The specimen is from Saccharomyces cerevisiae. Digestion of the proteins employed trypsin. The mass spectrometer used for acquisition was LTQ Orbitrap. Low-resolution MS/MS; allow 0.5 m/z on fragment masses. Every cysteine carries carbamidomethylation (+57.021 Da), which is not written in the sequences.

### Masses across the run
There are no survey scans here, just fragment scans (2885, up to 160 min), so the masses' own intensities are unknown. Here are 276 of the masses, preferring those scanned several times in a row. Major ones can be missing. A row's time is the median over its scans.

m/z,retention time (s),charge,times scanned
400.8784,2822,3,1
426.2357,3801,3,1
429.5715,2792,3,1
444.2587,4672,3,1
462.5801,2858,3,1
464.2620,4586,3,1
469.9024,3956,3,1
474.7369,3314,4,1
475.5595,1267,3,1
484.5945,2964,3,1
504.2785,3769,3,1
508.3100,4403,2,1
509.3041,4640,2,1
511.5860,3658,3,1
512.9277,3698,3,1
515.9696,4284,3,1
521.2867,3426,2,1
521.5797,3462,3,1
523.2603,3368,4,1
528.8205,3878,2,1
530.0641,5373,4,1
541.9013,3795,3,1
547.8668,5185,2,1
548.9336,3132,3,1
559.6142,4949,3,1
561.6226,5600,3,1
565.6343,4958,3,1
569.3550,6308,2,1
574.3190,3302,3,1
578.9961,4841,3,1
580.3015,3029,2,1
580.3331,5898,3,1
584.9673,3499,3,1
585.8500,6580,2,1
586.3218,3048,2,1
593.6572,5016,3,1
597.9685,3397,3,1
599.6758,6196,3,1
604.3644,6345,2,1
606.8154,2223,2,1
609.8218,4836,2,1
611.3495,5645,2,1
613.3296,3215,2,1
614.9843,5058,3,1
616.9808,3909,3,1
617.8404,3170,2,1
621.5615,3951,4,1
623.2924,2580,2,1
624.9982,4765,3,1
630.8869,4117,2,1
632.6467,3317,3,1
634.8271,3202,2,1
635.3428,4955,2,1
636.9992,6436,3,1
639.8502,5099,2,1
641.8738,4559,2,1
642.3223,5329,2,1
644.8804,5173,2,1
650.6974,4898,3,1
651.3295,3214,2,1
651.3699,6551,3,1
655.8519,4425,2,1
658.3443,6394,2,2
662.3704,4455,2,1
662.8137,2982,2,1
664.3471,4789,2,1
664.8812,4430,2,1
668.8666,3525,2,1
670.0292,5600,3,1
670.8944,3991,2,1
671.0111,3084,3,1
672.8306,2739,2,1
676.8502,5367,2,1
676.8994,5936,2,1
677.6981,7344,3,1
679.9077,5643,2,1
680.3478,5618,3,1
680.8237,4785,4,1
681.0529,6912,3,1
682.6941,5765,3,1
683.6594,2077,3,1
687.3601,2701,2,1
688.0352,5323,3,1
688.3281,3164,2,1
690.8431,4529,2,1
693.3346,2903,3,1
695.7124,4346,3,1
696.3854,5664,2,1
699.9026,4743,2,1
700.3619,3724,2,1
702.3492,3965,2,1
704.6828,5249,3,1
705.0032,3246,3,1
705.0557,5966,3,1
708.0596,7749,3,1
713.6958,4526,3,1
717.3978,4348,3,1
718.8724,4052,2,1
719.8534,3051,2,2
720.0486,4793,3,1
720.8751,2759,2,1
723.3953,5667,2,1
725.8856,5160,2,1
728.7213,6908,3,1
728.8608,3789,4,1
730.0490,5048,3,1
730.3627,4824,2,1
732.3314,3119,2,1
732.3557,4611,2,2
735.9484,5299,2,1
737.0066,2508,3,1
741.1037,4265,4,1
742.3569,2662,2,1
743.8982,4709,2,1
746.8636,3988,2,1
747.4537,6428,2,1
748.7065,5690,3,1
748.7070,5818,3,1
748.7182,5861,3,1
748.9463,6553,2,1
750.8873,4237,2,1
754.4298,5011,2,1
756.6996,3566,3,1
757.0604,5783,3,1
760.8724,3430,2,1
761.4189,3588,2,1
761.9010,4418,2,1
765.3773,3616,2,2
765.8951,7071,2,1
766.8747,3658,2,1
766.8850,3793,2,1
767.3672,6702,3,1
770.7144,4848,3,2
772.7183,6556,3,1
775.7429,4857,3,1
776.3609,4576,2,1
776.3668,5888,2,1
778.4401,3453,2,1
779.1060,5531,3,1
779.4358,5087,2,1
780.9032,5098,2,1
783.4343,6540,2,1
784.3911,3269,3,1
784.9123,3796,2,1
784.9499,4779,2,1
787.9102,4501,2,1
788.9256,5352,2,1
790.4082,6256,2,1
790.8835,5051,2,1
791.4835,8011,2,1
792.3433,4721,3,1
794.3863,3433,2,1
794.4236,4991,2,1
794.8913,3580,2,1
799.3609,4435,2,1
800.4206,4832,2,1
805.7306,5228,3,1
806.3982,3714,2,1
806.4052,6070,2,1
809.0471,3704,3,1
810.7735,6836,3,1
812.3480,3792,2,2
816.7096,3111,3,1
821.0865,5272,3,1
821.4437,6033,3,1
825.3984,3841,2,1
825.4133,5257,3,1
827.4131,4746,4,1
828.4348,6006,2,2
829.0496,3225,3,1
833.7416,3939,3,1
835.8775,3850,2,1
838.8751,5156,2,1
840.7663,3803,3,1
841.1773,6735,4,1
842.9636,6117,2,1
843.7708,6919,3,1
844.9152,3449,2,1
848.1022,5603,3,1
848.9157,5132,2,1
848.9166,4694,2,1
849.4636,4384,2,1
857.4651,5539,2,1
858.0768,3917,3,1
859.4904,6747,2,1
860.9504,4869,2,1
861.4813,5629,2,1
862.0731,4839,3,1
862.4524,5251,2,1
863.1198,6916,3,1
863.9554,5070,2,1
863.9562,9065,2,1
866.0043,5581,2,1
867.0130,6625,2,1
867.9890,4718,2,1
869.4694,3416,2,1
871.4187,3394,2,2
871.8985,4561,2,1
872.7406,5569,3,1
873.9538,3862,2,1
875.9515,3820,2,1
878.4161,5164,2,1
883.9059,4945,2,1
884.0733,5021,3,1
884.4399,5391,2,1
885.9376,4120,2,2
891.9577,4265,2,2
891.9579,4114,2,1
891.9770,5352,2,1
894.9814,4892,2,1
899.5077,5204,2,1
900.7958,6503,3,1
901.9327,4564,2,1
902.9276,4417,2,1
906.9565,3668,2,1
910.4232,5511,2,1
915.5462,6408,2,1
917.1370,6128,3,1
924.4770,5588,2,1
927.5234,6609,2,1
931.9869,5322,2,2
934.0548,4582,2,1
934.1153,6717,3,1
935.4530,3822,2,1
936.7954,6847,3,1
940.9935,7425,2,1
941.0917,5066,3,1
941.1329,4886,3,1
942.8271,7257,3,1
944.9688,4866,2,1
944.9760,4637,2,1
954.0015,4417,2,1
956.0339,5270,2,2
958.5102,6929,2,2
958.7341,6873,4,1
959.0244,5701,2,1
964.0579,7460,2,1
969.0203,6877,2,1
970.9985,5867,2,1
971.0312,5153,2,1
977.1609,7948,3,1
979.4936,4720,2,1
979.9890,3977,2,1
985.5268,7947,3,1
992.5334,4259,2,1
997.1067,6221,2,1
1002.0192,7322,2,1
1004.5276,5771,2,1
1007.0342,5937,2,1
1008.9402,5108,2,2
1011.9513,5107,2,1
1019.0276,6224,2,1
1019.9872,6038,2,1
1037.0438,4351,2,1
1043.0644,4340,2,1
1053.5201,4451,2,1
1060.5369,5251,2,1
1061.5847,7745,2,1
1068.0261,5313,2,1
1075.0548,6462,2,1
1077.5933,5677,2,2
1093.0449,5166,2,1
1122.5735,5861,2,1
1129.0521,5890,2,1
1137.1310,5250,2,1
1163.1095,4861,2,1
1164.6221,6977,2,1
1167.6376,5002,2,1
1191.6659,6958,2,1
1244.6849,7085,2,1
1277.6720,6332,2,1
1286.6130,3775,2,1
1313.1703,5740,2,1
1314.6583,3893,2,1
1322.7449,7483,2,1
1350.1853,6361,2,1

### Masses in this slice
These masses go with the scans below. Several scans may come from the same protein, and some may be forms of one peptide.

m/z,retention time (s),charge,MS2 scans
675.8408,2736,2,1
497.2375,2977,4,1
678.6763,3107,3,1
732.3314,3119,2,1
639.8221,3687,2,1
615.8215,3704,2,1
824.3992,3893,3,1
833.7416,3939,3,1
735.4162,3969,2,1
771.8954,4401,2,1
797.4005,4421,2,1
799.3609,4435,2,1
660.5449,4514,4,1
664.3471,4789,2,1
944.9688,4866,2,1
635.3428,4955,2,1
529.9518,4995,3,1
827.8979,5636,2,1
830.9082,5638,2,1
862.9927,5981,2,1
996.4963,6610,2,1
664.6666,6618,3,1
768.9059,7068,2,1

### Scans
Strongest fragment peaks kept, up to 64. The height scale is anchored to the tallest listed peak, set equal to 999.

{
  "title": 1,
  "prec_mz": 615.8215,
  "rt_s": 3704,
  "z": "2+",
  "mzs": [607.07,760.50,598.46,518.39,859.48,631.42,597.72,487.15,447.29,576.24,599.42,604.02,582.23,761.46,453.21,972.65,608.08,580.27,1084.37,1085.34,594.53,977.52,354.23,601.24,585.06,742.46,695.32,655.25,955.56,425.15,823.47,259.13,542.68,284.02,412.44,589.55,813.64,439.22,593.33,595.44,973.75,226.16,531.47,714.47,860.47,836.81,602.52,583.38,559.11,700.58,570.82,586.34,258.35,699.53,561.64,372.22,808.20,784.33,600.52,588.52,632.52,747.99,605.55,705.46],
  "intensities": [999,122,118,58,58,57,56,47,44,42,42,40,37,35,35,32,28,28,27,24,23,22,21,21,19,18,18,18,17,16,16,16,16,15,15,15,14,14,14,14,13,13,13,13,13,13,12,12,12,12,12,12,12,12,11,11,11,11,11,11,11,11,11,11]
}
Assignments: 447.29: y3, 518.39: y4, 631.42: y5, 760.50: y6, 859.48: y7, 972.65: y8, 354.23: b3-H2O, 453.21: b4-H2O, 582.23: b5-H2O, 607.07: precursor-H2O++, 583.38: b5-H2O isotope, 632.52: y5 isotope, 761.46: y6 isotope, 860.47: y7 isotope, 973.75: y8 isotope
Best candidate: EELVEIAYHK
Conf.: 99%
Protein: DNA-directed RNA polymerase III subunit RPC1 (RPO31, P04051)

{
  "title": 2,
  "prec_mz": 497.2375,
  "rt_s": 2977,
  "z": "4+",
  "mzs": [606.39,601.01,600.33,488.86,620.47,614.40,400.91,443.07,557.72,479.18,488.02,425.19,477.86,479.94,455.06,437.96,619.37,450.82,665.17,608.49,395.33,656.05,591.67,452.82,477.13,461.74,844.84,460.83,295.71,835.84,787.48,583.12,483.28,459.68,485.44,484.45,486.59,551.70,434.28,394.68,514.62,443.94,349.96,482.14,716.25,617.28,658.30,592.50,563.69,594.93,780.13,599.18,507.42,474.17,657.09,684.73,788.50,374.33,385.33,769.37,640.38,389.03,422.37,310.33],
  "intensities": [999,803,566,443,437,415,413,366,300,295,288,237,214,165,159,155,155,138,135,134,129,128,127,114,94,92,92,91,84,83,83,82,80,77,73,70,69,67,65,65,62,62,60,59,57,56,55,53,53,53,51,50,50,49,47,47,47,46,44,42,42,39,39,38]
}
Assignments: 619.37: y5, 443.07: y7++, 507.42: y8++, 600.33: y9++, 400.91: y9+++, 665.17: y10++, 844.84: y13++, 606.39: y14+++, 658.30: b6, 787.48: b7, 620.47: b10++, 640.38: b6-H2O, 769.37: b7-H2O, 788.50: b7 isotope
Best candidate: GIKEETEWEHKPEMDK
Conf.: 99%
Protein: Ribosome production factor 1 (RPF1, P38805)

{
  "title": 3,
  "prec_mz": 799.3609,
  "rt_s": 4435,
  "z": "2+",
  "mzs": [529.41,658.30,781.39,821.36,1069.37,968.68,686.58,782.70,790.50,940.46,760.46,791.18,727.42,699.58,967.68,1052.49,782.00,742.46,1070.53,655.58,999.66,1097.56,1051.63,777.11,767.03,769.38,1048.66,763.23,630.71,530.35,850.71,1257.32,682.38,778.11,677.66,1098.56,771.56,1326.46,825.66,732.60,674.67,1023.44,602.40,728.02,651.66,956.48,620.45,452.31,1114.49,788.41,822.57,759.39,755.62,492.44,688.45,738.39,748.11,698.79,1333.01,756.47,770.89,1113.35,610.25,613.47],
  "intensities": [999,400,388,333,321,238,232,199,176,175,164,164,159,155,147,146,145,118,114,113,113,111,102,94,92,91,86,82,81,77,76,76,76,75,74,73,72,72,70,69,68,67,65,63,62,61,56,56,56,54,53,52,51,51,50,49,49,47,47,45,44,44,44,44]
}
Assignments: 529.41: y4, 658.30: y5, 821.36: y6, 968.68: y7, 1097.56: y8, 686.58: y10++, 940.46: b7, 1069.37: b8, 1326.46: b10, 613.47: b5-NH3, 759.39: b6-H2O, 760.46: b6-NH3, 1052.49: b8-NH3, 602.40: a5, 790.50: precursor-H2O++, 791.18: precursor-NH3++, 530.35: y4 isotope, 1070.53: b8 isotope, 1098.56: y8 isotope
Best candidate: LINCEFYEPCPR
Conf.: 99%
Protein: Helicase SEN1 (SEN1, Q00416)

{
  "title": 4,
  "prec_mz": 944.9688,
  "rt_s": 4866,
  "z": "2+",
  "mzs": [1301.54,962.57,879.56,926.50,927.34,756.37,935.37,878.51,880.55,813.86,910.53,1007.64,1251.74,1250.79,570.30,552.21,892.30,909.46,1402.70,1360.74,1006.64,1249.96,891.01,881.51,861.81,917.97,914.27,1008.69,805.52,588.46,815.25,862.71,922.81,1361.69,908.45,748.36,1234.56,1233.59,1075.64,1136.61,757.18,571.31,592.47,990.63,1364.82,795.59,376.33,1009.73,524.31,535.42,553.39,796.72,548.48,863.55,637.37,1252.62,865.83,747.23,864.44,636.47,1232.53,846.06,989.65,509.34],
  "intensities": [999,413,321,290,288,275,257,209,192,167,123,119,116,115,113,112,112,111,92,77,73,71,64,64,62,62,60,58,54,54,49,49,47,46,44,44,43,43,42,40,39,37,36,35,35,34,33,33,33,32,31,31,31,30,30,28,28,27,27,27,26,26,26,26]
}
Assignments: 962.57: y9, 1075.64: y10, 1301.54: y12, 1402.70: y13, 588.46: b6, 879.56: y17-H2O++, 570.30: b6-H2O, 909.46: b9-H2O, 910.53: b9-NH3, 1006.64: b10-H2O, 1007.64: b10-NH3, 1008.69: b10-NH3 isotope
Best candidate: IGTNTTPEIPSWATSEGK
Conf.: 90%
Protein: Serine/threonine-protein kinase STE11 (STE11, P23561)

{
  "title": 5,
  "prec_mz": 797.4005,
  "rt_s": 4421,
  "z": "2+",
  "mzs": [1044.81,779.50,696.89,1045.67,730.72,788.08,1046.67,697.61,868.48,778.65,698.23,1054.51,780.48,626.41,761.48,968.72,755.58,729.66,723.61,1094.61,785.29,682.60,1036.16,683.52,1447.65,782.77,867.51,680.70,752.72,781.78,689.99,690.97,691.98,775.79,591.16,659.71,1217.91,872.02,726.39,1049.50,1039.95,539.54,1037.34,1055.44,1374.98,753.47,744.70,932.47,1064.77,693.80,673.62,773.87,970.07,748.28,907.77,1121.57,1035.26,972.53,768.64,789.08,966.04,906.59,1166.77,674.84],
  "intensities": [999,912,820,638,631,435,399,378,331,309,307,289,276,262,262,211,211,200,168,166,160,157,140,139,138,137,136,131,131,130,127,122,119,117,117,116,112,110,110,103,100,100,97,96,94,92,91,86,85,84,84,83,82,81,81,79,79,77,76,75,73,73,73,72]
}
Assignments: -
Best candidate: unassigned

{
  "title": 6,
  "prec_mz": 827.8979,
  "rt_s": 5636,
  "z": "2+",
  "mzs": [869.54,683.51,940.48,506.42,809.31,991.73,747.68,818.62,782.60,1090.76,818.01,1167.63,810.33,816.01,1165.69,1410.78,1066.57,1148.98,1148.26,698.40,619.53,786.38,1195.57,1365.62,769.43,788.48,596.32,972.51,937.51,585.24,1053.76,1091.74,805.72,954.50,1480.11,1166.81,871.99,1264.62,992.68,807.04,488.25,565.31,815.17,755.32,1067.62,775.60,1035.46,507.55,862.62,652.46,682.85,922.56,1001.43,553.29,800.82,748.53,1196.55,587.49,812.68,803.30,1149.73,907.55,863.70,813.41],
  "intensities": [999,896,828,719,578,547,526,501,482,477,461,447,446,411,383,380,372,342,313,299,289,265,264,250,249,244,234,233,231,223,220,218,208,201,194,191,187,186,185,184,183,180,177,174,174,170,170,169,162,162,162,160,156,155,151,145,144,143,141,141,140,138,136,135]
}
Assignments: 596.32: y4, 683.51: y5, 782.60: y6, 869.54: y7, 940.48: y8, 1053.76: y9, 1167.63: y10, 1410.78: y12, 488.25: b4, 786.38: b7, 972.51: b9, 922.56: y8-H2O, 1149.73: y10-H2O, 585.24: b5-NH3, 698.40: b6-NH3, 769.43: b7-NH3, 954.50: b9-H2O, 818.62: precursor-H2O++
Best candidate: IMGWNLASVSEEYR
Conf.: 99%
Protein: Putative tyrosine-protein phosphatase OCA1 (OCA1, P50946)

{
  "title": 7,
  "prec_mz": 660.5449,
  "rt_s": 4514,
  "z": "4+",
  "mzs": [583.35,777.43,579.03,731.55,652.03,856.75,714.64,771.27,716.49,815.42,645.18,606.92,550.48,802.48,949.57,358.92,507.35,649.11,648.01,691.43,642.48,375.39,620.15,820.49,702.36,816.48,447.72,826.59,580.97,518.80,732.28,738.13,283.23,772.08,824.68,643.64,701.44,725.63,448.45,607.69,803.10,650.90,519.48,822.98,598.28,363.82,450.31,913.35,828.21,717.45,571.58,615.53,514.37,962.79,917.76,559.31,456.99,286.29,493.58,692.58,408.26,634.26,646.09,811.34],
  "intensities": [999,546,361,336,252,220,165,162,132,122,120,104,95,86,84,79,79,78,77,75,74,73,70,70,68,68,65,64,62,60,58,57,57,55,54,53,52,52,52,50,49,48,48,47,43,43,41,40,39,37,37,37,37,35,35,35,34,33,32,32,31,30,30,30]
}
Assignments: 450.31: y3, 579.03: y4, 716.49: y5, 815.42: y6, 550.48: y9++, 606.92: y10++, 802.48: y13++, 731.55: y18+++, 777.43: y19+++, 583.35: b9++, 714.64: b11++, 856.75: b14++, 283.23: a2, 771.27: b12++ or y19-H2O+++, 717.45: y5 isotope, 816.48: y6 isotope
Best candidate: YFHSDRDDEYVLNGIVHECDR
Conf.: 99%
Protein: Enhancer of translation termination 1 (ETT1, Q08421)

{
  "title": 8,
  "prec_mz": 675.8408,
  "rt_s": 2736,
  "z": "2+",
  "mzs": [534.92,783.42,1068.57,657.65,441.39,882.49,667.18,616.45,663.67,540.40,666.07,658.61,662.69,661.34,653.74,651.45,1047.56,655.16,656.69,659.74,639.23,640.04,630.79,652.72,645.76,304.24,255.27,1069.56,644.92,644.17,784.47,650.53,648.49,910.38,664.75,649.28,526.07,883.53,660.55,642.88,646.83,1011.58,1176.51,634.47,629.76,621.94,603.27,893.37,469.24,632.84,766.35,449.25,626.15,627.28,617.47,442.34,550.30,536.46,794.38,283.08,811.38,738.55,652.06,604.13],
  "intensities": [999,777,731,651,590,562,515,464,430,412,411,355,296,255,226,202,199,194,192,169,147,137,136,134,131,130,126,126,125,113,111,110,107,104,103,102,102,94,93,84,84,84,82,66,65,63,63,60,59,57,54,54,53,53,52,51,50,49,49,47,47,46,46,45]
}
Assignments: -
Best candidate: no reliable match

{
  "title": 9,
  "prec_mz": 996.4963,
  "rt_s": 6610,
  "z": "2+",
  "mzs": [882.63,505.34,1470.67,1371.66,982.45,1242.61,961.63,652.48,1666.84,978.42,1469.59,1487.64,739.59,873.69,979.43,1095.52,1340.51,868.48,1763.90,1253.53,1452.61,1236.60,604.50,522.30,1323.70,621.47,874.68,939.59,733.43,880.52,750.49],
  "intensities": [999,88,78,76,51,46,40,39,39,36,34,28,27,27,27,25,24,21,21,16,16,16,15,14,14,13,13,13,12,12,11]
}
Assignments: 652.48: y5, 868.48: y7, 982.45: y8, 1095.52: y9, 1242.61: y10, 1371.66: y11, 1666.84: y14, 1763.90: y15, 882.63: y15++, 522.30: b5, 1253.53: b11, 1340.51: b12, 1487.64: b13, 873.69: y15-H2O++, 733.43: b7-NH3, 1236.60: b11-NH3, 1323.70: b12-NH3, 1469.59: b13-H2O, 505.34: y4 or b5-NH3
Best candidate: NNPPVVEFINESFPNFK
Conf.: 99%
Protein: Nucleotide exchange factor SIL1 (SIL1, Q08199)

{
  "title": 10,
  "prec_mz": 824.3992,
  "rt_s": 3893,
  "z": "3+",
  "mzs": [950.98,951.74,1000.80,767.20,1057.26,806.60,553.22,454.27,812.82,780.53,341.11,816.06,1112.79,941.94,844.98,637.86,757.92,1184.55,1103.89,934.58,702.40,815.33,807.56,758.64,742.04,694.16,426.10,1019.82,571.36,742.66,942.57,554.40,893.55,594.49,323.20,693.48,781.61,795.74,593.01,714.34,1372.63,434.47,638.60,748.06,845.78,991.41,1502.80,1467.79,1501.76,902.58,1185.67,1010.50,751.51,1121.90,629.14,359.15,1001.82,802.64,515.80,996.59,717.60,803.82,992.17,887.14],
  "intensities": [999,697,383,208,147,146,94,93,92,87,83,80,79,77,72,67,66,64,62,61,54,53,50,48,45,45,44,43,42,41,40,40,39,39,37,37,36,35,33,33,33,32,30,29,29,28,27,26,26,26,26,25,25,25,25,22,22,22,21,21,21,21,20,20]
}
Assignments: 780.53: y7, 1184.55: y11, 593.01: y11++, 844.98: y15++, 902.58: y16++, 950.98: y17++, 1000.80: y18++, 1057.26: y19++, 571.36: b5, 996.59: b9, 341.11: b3-H2O, 454.27: b4-H2O, 553.22: b5-H2O, 554.40: b5-H2O isotope, 781.61: y7 isotope, 1185.67: y11 isotope
Best candidate: ETQIVPDVNKYPGHIACDGETK
Conf.: 99%
Protein: Free methionine-R-sulfoxide reductase (YKL069W, P36088)

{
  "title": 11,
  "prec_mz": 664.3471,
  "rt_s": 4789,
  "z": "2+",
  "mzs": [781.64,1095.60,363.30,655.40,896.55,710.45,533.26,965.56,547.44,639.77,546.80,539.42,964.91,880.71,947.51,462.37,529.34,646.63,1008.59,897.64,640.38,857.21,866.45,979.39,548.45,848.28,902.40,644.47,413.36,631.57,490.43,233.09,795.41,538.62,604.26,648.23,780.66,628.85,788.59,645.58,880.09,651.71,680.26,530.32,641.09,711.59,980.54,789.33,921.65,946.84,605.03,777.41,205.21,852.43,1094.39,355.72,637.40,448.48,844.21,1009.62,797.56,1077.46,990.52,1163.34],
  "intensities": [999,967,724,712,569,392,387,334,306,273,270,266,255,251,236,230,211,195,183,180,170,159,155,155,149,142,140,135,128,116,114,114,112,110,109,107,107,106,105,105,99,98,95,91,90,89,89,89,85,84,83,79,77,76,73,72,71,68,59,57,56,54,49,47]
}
Assignments: 539.42: y5, 781.64: y7, 880.71: y8, 1008.59: y9, 1095.60: y10, 233.09: b2, 448.48: b4, 547.44: b5, 789.33: b7, 990.52: y9-H2O, 529.34: b5-H2O, 205.21: a2, 655.40: precursor-H2O++, 548.45: b5 isotope, 1009.62: y9 isotope
Best candidate: TMSQVLEAVSEK[Label:13C(6)]
Conf.: 65%
Protein: Monothiol glutaredoxin-4 (GRX4, P32642), if the peptide is right

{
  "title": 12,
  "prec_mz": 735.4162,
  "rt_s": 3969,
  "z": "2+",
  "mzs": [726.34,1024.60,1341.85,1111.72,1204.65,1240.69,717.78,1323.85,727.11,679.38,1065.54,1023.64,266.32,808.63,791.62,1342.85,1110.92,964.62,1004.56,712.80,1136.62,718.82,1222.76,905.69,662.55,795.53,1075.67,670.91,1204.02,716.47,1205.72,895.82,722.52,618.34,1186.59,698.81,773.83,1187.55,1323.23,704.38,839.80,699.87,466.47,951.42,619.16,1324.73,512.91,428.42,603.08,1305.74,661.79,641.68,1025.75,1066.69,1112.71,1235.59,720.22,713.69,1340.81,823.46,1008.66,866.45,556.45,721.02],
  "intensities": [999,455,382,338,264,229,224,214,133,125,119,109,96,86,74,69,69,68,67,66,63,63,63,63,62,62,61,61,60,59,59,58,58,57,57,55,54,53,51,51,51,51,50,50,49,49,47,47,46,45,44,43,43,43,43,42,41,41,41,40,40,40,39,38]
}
Assignments: 266.32: y2, 466.47: y4, 679.38: y6, 808.63: y7, 905.69: b8, 1004.56: b9, 1075.67: b10, 1204.65: b11, 1186.59: b11-H2O, 726.34: precursor-H2O++, 1187.55: b11-H2O isotope, 1205.72: b11 isotope
Best candidate: K[Label:13C(6)]TESPLENVAELK[Label:13C(6)]
Conf.: 98%
Protein: RNA polymerase II degradation factor 1 (DEF1, P35732)

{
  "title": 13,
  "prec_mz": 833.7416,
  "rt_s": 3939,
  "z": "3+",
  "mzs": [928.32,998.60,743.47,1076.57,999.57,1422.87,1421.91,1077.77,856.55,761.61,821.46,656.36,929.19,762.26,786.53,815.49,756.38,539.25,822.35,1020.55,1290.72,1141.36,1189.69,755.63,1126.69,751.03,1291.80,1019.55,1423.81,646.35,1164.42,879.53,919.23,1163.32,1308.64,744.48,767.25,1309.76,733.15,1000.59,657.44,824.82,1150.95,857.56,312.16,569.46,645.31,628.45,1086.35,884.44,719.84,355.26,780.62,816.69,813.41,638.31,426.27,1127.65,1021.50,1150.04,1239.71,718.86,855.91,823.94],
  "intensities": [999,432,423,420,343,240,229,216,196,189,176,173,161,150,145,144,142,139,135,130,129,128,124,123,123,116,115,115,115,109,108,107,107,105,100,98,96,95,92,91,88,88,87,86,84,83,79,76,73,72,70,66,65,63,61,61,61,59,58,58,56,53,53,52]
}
Assignments: 312.16: y2, 569.46: y4, 656.36: y5, 743.47: y6, 856.55: y7, 1019.55: y8, 1076.57: y9, 1189.69: y10, 1290.72: y11, 751.03: y13++, 928.32: y16++, 1020.55: y18++, 718.86: y19+++, 645.31: b6, 1163.32: b21++, 638.31: y5-H2O, 919.23: y16-H2O++, 628.45: b6-NH3, 813.41: b15-H2O++, 657.44: y5 isotope, 744.48: y6 isotope, 857.56: y7 isotope, 1291.80: y11 isotope
Best candidate: TDENGKPEQPITIGYISSQEHR
Conf.: 99%
Protein: Peptidyl-prolyl cis-trans isomerase CYP8 (CPR8, P53728)

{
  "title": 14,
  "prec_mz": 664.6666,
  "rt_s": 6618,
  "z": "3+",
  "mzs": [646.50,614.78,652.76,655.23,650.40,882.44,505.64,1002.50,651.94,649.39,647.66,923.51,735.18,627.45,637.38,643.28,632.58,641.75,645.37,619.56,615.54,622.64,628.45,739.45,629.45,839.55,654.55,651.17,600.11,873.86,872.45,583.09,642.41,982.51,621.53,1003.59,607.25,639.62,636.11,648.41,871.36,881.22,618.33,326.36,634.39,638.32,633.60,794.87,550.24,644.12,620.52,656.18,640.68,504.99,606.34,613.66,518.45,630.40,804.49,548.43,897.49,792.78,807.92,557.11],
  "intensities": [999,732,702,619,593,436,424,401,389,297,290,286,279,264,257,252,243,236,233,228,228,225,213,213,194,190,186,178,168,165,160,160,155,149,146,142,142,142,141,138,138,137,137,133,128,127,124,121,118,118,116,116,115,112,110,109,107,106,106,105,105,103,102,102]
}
Same neutral mass as scan 9, at another charge and at about the same time. Shared peaks include scan 9's y5, y8 and y15++.
Assignments: 505.64: y4, 652.76: y5, 739.45: y6, 982.51: y8, 548.43: y9++, 882.44: y15++, 326.36: b3, 621.53: b6, 897.49: b8, 627.45: b11++
Best candidate: NNPPVVEFINESFPNFK
Conf.: 90%
Protein: Nucleotide exchange factor SIL1 (SIL1, Q08199)

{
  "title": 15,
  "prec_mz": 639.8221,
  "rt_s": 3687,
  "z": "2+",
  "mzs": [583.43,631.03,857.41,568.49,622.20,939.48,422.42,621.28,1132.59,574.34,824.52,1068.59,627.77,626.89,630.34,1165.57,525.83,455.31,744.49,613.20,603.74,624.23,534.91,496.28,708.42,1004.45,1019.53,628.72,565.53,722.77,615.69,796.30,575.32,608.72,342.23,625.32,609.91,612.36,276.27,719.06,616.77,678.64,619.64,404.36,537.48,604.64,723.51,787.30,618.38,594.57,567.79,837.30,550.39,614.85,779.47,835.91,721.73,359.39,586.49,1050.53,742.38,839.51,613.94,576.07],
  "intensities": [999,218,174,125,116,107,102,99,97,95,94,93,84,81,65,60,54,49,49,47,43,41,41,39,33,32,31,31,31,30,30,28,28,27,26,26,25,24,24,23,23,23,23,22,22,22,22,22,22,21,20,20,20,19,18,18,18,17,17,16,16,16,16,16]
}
Assignments: 422.42: y3, 537.48: y4, 723.51: y5, 824.52: y6, 939.48: y7, 1068.59: y8, 534.91: y8++, 1165.57: y9, 583.43: y9++, 455.31: b4, 742.38: b6, 857.41: b7, 1004.45: b8, 1132.59: b9, 404.36: y3-H2O, 1050.53: y8-H2O, 574.34: y9-H2O++, 631.03: precursor-H2O++
Best candidate: IPEDTWDFKK
Conf.: 99%
Protein: Pyruvate dehydrogenase E1 component subunit alpha, mitochondrial (PDA1, P16387)

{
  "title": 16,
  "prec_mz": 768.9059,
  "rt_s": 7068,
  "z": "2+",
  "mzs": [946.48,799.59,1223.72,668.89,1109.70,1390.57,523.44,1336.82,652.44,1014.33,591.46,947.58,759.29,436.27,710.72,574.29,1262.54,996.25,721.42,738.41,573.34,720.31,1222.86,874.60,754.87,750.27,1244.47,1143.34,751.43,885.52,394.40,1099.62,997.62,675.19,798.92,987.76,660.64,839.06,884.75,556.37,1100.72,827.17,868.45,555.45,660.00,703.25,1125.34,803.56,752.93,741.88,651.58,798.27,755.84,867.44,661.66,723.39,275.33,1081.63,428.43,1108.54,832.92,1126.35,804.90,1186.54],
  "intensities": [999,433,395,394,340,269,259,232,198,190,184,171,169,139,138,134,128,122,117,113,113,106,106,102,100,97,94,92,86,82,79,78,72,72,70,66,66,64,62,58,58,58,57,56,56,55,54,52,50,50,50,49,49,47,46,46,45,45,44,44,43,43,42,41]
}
Assignments: 394.40: y3, 523.44: y4, 652.44: y5, 799.59: y6, 946.48: y7, 1109.70: y8, 555.45: y8++, 1223.72: y9, 1336.82: y10, 668.89: y10++, 428.43: b4, 591.46: b5, 738.41: b6, 885.52: b7, 660.00: y10-H2O++, 573.34: b5-H2O, 574.29: b5-NH3, 721.42: b6-NH3, 868.45: b7-NH3, 997.62: b8-NH3, 947.58: y7 isotope
Best candidate: SIINYFFEELQK[Label:13C(6)]
Conf.: 99%
Protein: Nuclear cap-binding protein complex subunit 1 (STO1, P34160)

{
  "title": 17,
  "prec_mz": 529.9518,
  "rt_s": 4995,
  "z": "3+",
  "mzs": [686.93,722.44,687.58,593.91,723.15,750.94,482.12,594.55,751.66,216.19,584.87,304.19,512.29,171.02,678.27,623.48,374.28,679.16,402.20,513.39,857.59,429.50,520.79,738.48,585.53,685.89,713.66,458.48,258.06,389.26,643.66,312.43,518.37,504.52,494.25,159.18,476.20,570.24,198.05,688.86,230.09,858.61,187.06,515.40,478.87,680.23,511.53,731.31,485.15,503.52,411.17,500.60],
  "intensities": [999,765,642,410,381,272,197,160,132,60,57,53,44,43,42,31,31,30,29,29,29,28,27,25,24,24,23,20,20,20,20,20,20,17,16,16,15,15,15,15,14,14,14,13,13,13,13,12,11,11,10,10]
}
Assignments: 857.59: y7, 429.50: y7++, 593.91: y10++, 686.93: y11++, 458.48: y11+++, 722.44: y12++, 482.12: y12+++, 750.94: y13++, 216.19: b3, 402.20: b4, 374.28: a4, 858.61: y7 isotope
Best candidate: SGAWETVLDLDNK[Label:13C(6)]K[Label:13C(6)]
Conf.: 90%
Protein: tRNA (guanosine(18)-2'-O)-methyltransferase (TRM3, Q07527)

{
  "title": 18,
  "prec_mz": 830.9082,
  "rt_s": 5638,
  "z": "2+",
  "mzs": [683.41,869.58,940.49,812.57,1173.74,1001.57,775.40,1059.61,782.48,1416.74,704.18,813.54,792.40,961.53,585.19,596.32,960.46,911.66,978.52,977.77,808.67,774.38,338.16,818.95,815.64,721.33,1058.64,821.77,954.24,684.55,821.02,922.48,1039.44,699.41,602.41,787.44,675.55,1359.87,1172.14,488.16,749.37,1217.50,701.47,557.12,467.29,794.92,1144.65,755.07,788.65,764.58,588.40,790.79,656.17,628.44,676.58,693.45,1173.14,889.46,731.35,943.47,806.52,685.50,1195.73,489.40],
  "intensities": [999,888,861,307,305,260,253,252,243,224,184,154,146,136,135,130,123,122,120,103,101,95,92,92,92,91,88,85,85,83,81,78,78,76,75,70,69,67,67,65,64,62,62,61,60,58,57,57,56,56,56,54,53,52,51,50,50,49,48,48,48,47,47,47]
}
Relative to scan 6, this peptide measures about 6.02 Da heavier. Recurring here: scan 6's b4. Moved by the same mass: scan 6's y10 to 1173.74, y12 to 1416.74.
Assignments: 1173.74: y10, 1359.87: y11, 1416.74: y12, 774.38: y13++, 488.16: b4, 585.19: b5-NH3 or y4-NH3, 1059.61: y9 or b10, 821.77: precursor-H2O++
Best candidate: IMGWNLASVSEEYR[Label:13C(6)]
Conf.: 70%
Protein: Putative tyrosine-protein phosphatase OCA1 (OCA1, P50946), if the peptide is right

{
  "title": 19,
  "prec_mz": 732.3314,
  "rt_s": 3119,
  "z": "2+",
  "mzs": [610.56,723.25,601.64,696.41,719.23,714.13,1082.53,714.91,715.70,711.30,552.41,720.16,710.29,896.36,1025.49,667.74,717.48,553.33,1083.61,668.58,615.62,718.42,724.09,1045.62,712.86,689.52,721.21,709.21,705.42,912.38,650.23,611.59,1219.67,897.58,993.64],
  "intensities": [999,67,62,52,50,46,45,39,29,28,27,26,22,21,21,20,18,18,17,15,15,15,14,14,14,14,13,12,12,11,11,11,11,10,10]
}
Assignments: 552.41: y4, 896.36: y8, 1025.49: y9, 1082.53: y10, 610.56: y11++, 1083.61: y10 isotope
Best candidate: FPHGESAADVYDR
Conf.: 99%
Protein: Broad-range acid phosphatase DET1 (DET1, Q99288)

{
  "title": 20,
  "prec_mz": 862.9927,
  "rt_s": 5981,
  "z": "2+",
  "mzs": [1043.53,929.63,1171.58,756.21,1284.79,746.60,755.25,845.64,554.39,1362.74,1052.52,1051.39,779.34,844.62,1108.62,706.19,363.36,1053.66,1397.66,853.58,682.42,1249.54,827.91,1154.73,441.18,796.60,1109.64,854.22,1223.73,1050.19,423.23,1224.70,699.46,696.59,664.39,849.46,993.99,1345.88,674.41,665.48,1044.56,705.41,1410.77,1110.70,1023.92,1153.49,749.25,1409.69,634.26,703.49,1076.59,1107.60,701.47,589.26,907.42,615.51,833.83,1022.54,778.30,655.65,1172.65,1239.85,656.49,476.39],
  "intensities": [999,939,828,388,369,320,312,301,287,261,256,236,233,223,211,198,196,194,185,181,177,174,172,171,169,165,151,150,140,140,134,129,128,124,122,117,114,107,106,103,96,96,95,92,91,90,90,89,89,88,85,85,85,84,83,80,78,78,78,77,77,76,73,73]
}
Assignments: 363.36: y3, 476.39: y4, 589.26: y5, 703.49: y6, 929.63: y8, 1043.53: y9, 1171.58: y10, 1284.79: y11, 1397.66: y12, 699.46: y12++, 756.21: y13++, 441.18: b4, 554.39: b5, 682.42: b6, 796.60: b7, 1022.54: b9, 1249.54: b11, 1362.74: b12, 1153.49: y10-H2O, 423.23: b4-H2O, 664.39: b6-H2O, 778.30: b7-H2O, 854.22: precursor-H2O++, 1044.56: y9 isotope, 1172.65: y10 isotope
Best candidate: TLILIQNPENLLSEK
Conf.: 99%
Protein: Regulatory protein SIR3 (SIR3, P06701)

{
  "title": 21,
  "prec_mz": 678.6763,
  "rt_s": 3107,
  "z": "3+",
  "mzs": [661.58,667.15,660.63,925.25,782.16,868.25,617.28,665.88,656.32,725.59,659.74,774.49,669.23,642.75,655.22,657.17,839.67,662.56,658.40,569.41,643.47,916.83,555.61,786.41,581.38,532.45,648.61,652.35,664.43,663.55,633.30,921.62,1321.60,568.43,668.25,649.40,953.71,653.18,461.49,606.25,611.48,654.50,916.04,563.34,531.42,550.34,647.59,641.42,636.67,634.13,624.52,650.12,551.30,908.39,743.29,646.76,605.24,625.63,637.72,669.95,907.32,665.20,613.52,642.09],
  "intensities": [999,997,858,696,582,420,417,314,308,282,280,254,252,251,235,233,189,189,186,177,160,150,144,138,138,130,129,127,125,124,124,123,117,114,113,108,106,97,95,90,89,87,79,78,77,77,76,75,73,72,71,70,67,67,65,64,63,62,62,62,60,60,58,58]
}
Assignments: 532.45: y4, 774.49: y6, 921.62: y7, 461.49: y7++, 555.61: y9++, 1321.60: y11, 725.59: y12++, 782.16: y13++, 839.67: y14++, 868.25: y15++, 925.25: y16++, 617.28: y16+++, 655.22: y17+++, 643.47: y5-H2O, 916.04: y16-H2O++, 661.58: y11++ or y5
Best candidate: ANNGDIKPDSTFIEEQKK
Conf.: 99%
Protein: SMY2 homolog 2 (SYH1, Q02875)

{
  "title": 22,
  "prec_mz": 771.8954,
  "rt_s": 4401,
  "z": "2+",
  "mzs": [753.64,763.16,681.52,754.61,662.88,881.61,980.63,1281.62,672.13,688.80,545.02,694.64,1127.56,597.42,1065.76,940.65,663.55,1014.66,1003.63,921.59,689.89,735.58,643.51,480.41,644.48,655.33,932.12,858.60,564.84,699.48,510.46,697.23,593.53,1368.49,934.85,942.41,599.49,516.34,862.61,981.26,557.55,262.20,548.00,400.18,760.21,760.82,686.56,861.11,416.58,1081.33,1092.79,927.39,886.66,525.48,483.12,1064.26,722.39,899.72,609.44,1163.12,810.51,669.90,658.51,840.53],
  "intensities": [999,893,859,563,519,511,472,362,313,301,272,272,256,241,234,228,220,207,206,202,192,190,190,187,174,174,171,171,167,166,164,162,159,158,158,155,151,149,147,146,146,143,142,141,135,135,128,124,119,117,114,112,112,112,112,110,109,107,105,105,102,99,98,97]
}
Assignments: 510.46: y4, 681.52: y6, 810.51: y7, 881.61: y8, 980.63: y9, 1127.56: y10, 672.13: y12++, 862.61: b8, 763.16: precursor-H2O++
Best candidate: TVQSFVAEGNELSR[Label:13C(6)]
Conf.: 99%
Protein: ATP-dependent permease MDL2, mitochondrial (MDL2, P33311)

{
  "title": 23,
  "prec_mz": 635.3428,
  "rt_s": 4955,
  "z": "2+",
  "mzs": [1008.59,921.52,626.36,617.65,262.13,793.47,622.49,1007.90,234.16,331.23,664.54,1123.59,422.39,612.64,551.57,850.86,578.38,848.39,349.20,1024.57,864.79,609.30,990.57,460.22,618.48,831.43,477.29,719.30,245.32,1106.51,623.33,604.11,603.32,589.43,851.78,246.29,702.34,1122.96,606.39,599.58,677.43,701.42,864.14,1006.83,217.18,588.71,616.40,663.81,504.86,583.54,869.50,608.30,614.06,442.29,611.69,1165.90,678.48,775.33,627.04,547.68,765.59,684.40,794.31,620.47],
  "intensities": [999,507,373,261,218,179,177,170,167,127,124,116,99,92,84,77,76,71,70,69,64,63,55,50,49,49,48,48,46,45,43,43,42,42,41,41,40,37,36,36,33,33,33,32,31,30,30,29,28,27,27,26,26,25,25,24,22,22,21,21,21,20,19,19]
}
Assignments: 422.39: y4, 551.57: y5, 664.54: y6, 793.47: y7, 921.52: y9, 1008.59: y10, 504.86: y10++, 262.13: b2, 349.20: b3, 477.29: b5, 606.39: b6, 719.30: b7, 848.39: b8, 331.23: b3-H2O, 460.22: b5-NH3, 701.42: b7-H2O, 702.34: b7-NH3, 831.43: b8-NH3, 234.16: a2, 626.36: precursor-H2O++, 794.31: y7 isotope
Best candidate: NFSGAEIEGLVK[Label:13C(6)]
Conf.: 99%
Protein: Vesicular-fusion protein SEC18 (SEC18, P18759)

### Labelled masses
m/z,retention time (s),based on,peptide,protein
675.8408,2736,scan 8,unknown,-
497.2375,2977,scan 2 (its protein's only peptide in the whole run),GIKEETEWEHKPEMDK,RPF1 (rests on one peptide)
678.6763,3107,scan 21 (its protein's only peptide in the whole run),ANNGDIKPDSTFIEEQKK,SYH1 (rests on one peptide)
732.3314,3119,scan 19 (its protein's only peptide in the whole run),FPHGESAADVYDR,DET1 (rests on one peptide)
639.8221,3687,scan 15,IPEDTWDFKK,PDA1
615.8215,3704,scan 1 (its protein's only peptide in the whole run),EELVEIAYHK,RPO31 (rests on one peptide)
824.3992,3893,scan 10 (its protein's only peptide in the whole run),ETQIVPDVNKYPGHIACDGETK,YKL069W (rests on one peptide)
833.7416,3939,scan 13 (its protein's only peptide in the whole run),TDENGKPEQPITIGYISSQEHR,CPR8 (rests on one peptide)
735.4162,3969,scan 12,K[Label:13C(6)]TESPLENVAELK[Label:13C(6)],DEF1
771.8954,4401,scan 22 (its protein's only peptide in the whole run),TVQSFVAEGNELSR[Label:13C(6)],MDL2 (rests on one peptide)
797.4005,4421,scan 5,unknown,-
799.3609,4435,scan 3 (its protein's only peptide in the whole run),LINCEFYEPCPR,SEN1 (rests on one peptide)
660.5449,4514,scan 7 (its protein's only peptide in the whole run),YFHSDRDDEYVLNGIVHECDR,ETT1 (rests on one peptide)
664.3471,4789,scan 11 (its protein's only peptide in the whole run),TMSQVLEAVSEK[Label:13C(6)] (uncertain),"GRX4, if the peptide is right (rests on one peptide)"
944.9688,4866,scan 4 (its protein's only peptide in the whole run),IGTNTTPEIPSWATSEGK,STE11 (rests on one peptide)
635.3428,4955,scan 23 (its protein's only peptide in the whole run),NFSGAEIEGLVK[Label:13C(6)],SEC18 (rests on one peptide)
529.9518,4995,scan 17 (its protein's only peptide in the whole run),SGAWETVLDLDNK[Label:13C(6)]K[Label:13C(6)],TRM3 (rests on one peptide)
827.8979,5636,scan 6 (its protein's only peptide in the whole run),IMGWNLASVSEEYR,OCA1 (rests on one peptide)
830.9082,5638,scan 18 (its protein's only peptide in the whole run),IMGWNLASVSEEYR[Label:13C(6)] (uncertain),"OCA1, if the peptide is right (rests on one peptide)"
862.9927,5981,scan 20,TLILIQNPENLLSEK,SIR3
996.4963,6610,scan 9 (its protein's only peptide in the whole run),NNPPVVEFINESFPNFK,SIL1 (rests on one peptide)
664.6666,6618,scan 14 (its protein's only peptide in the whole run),NNPPVVEFINESFPNFK,SIL1 (rests on one peptide)
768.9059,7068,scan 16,SIINYFFEELQK[Label:13C(6)],STO1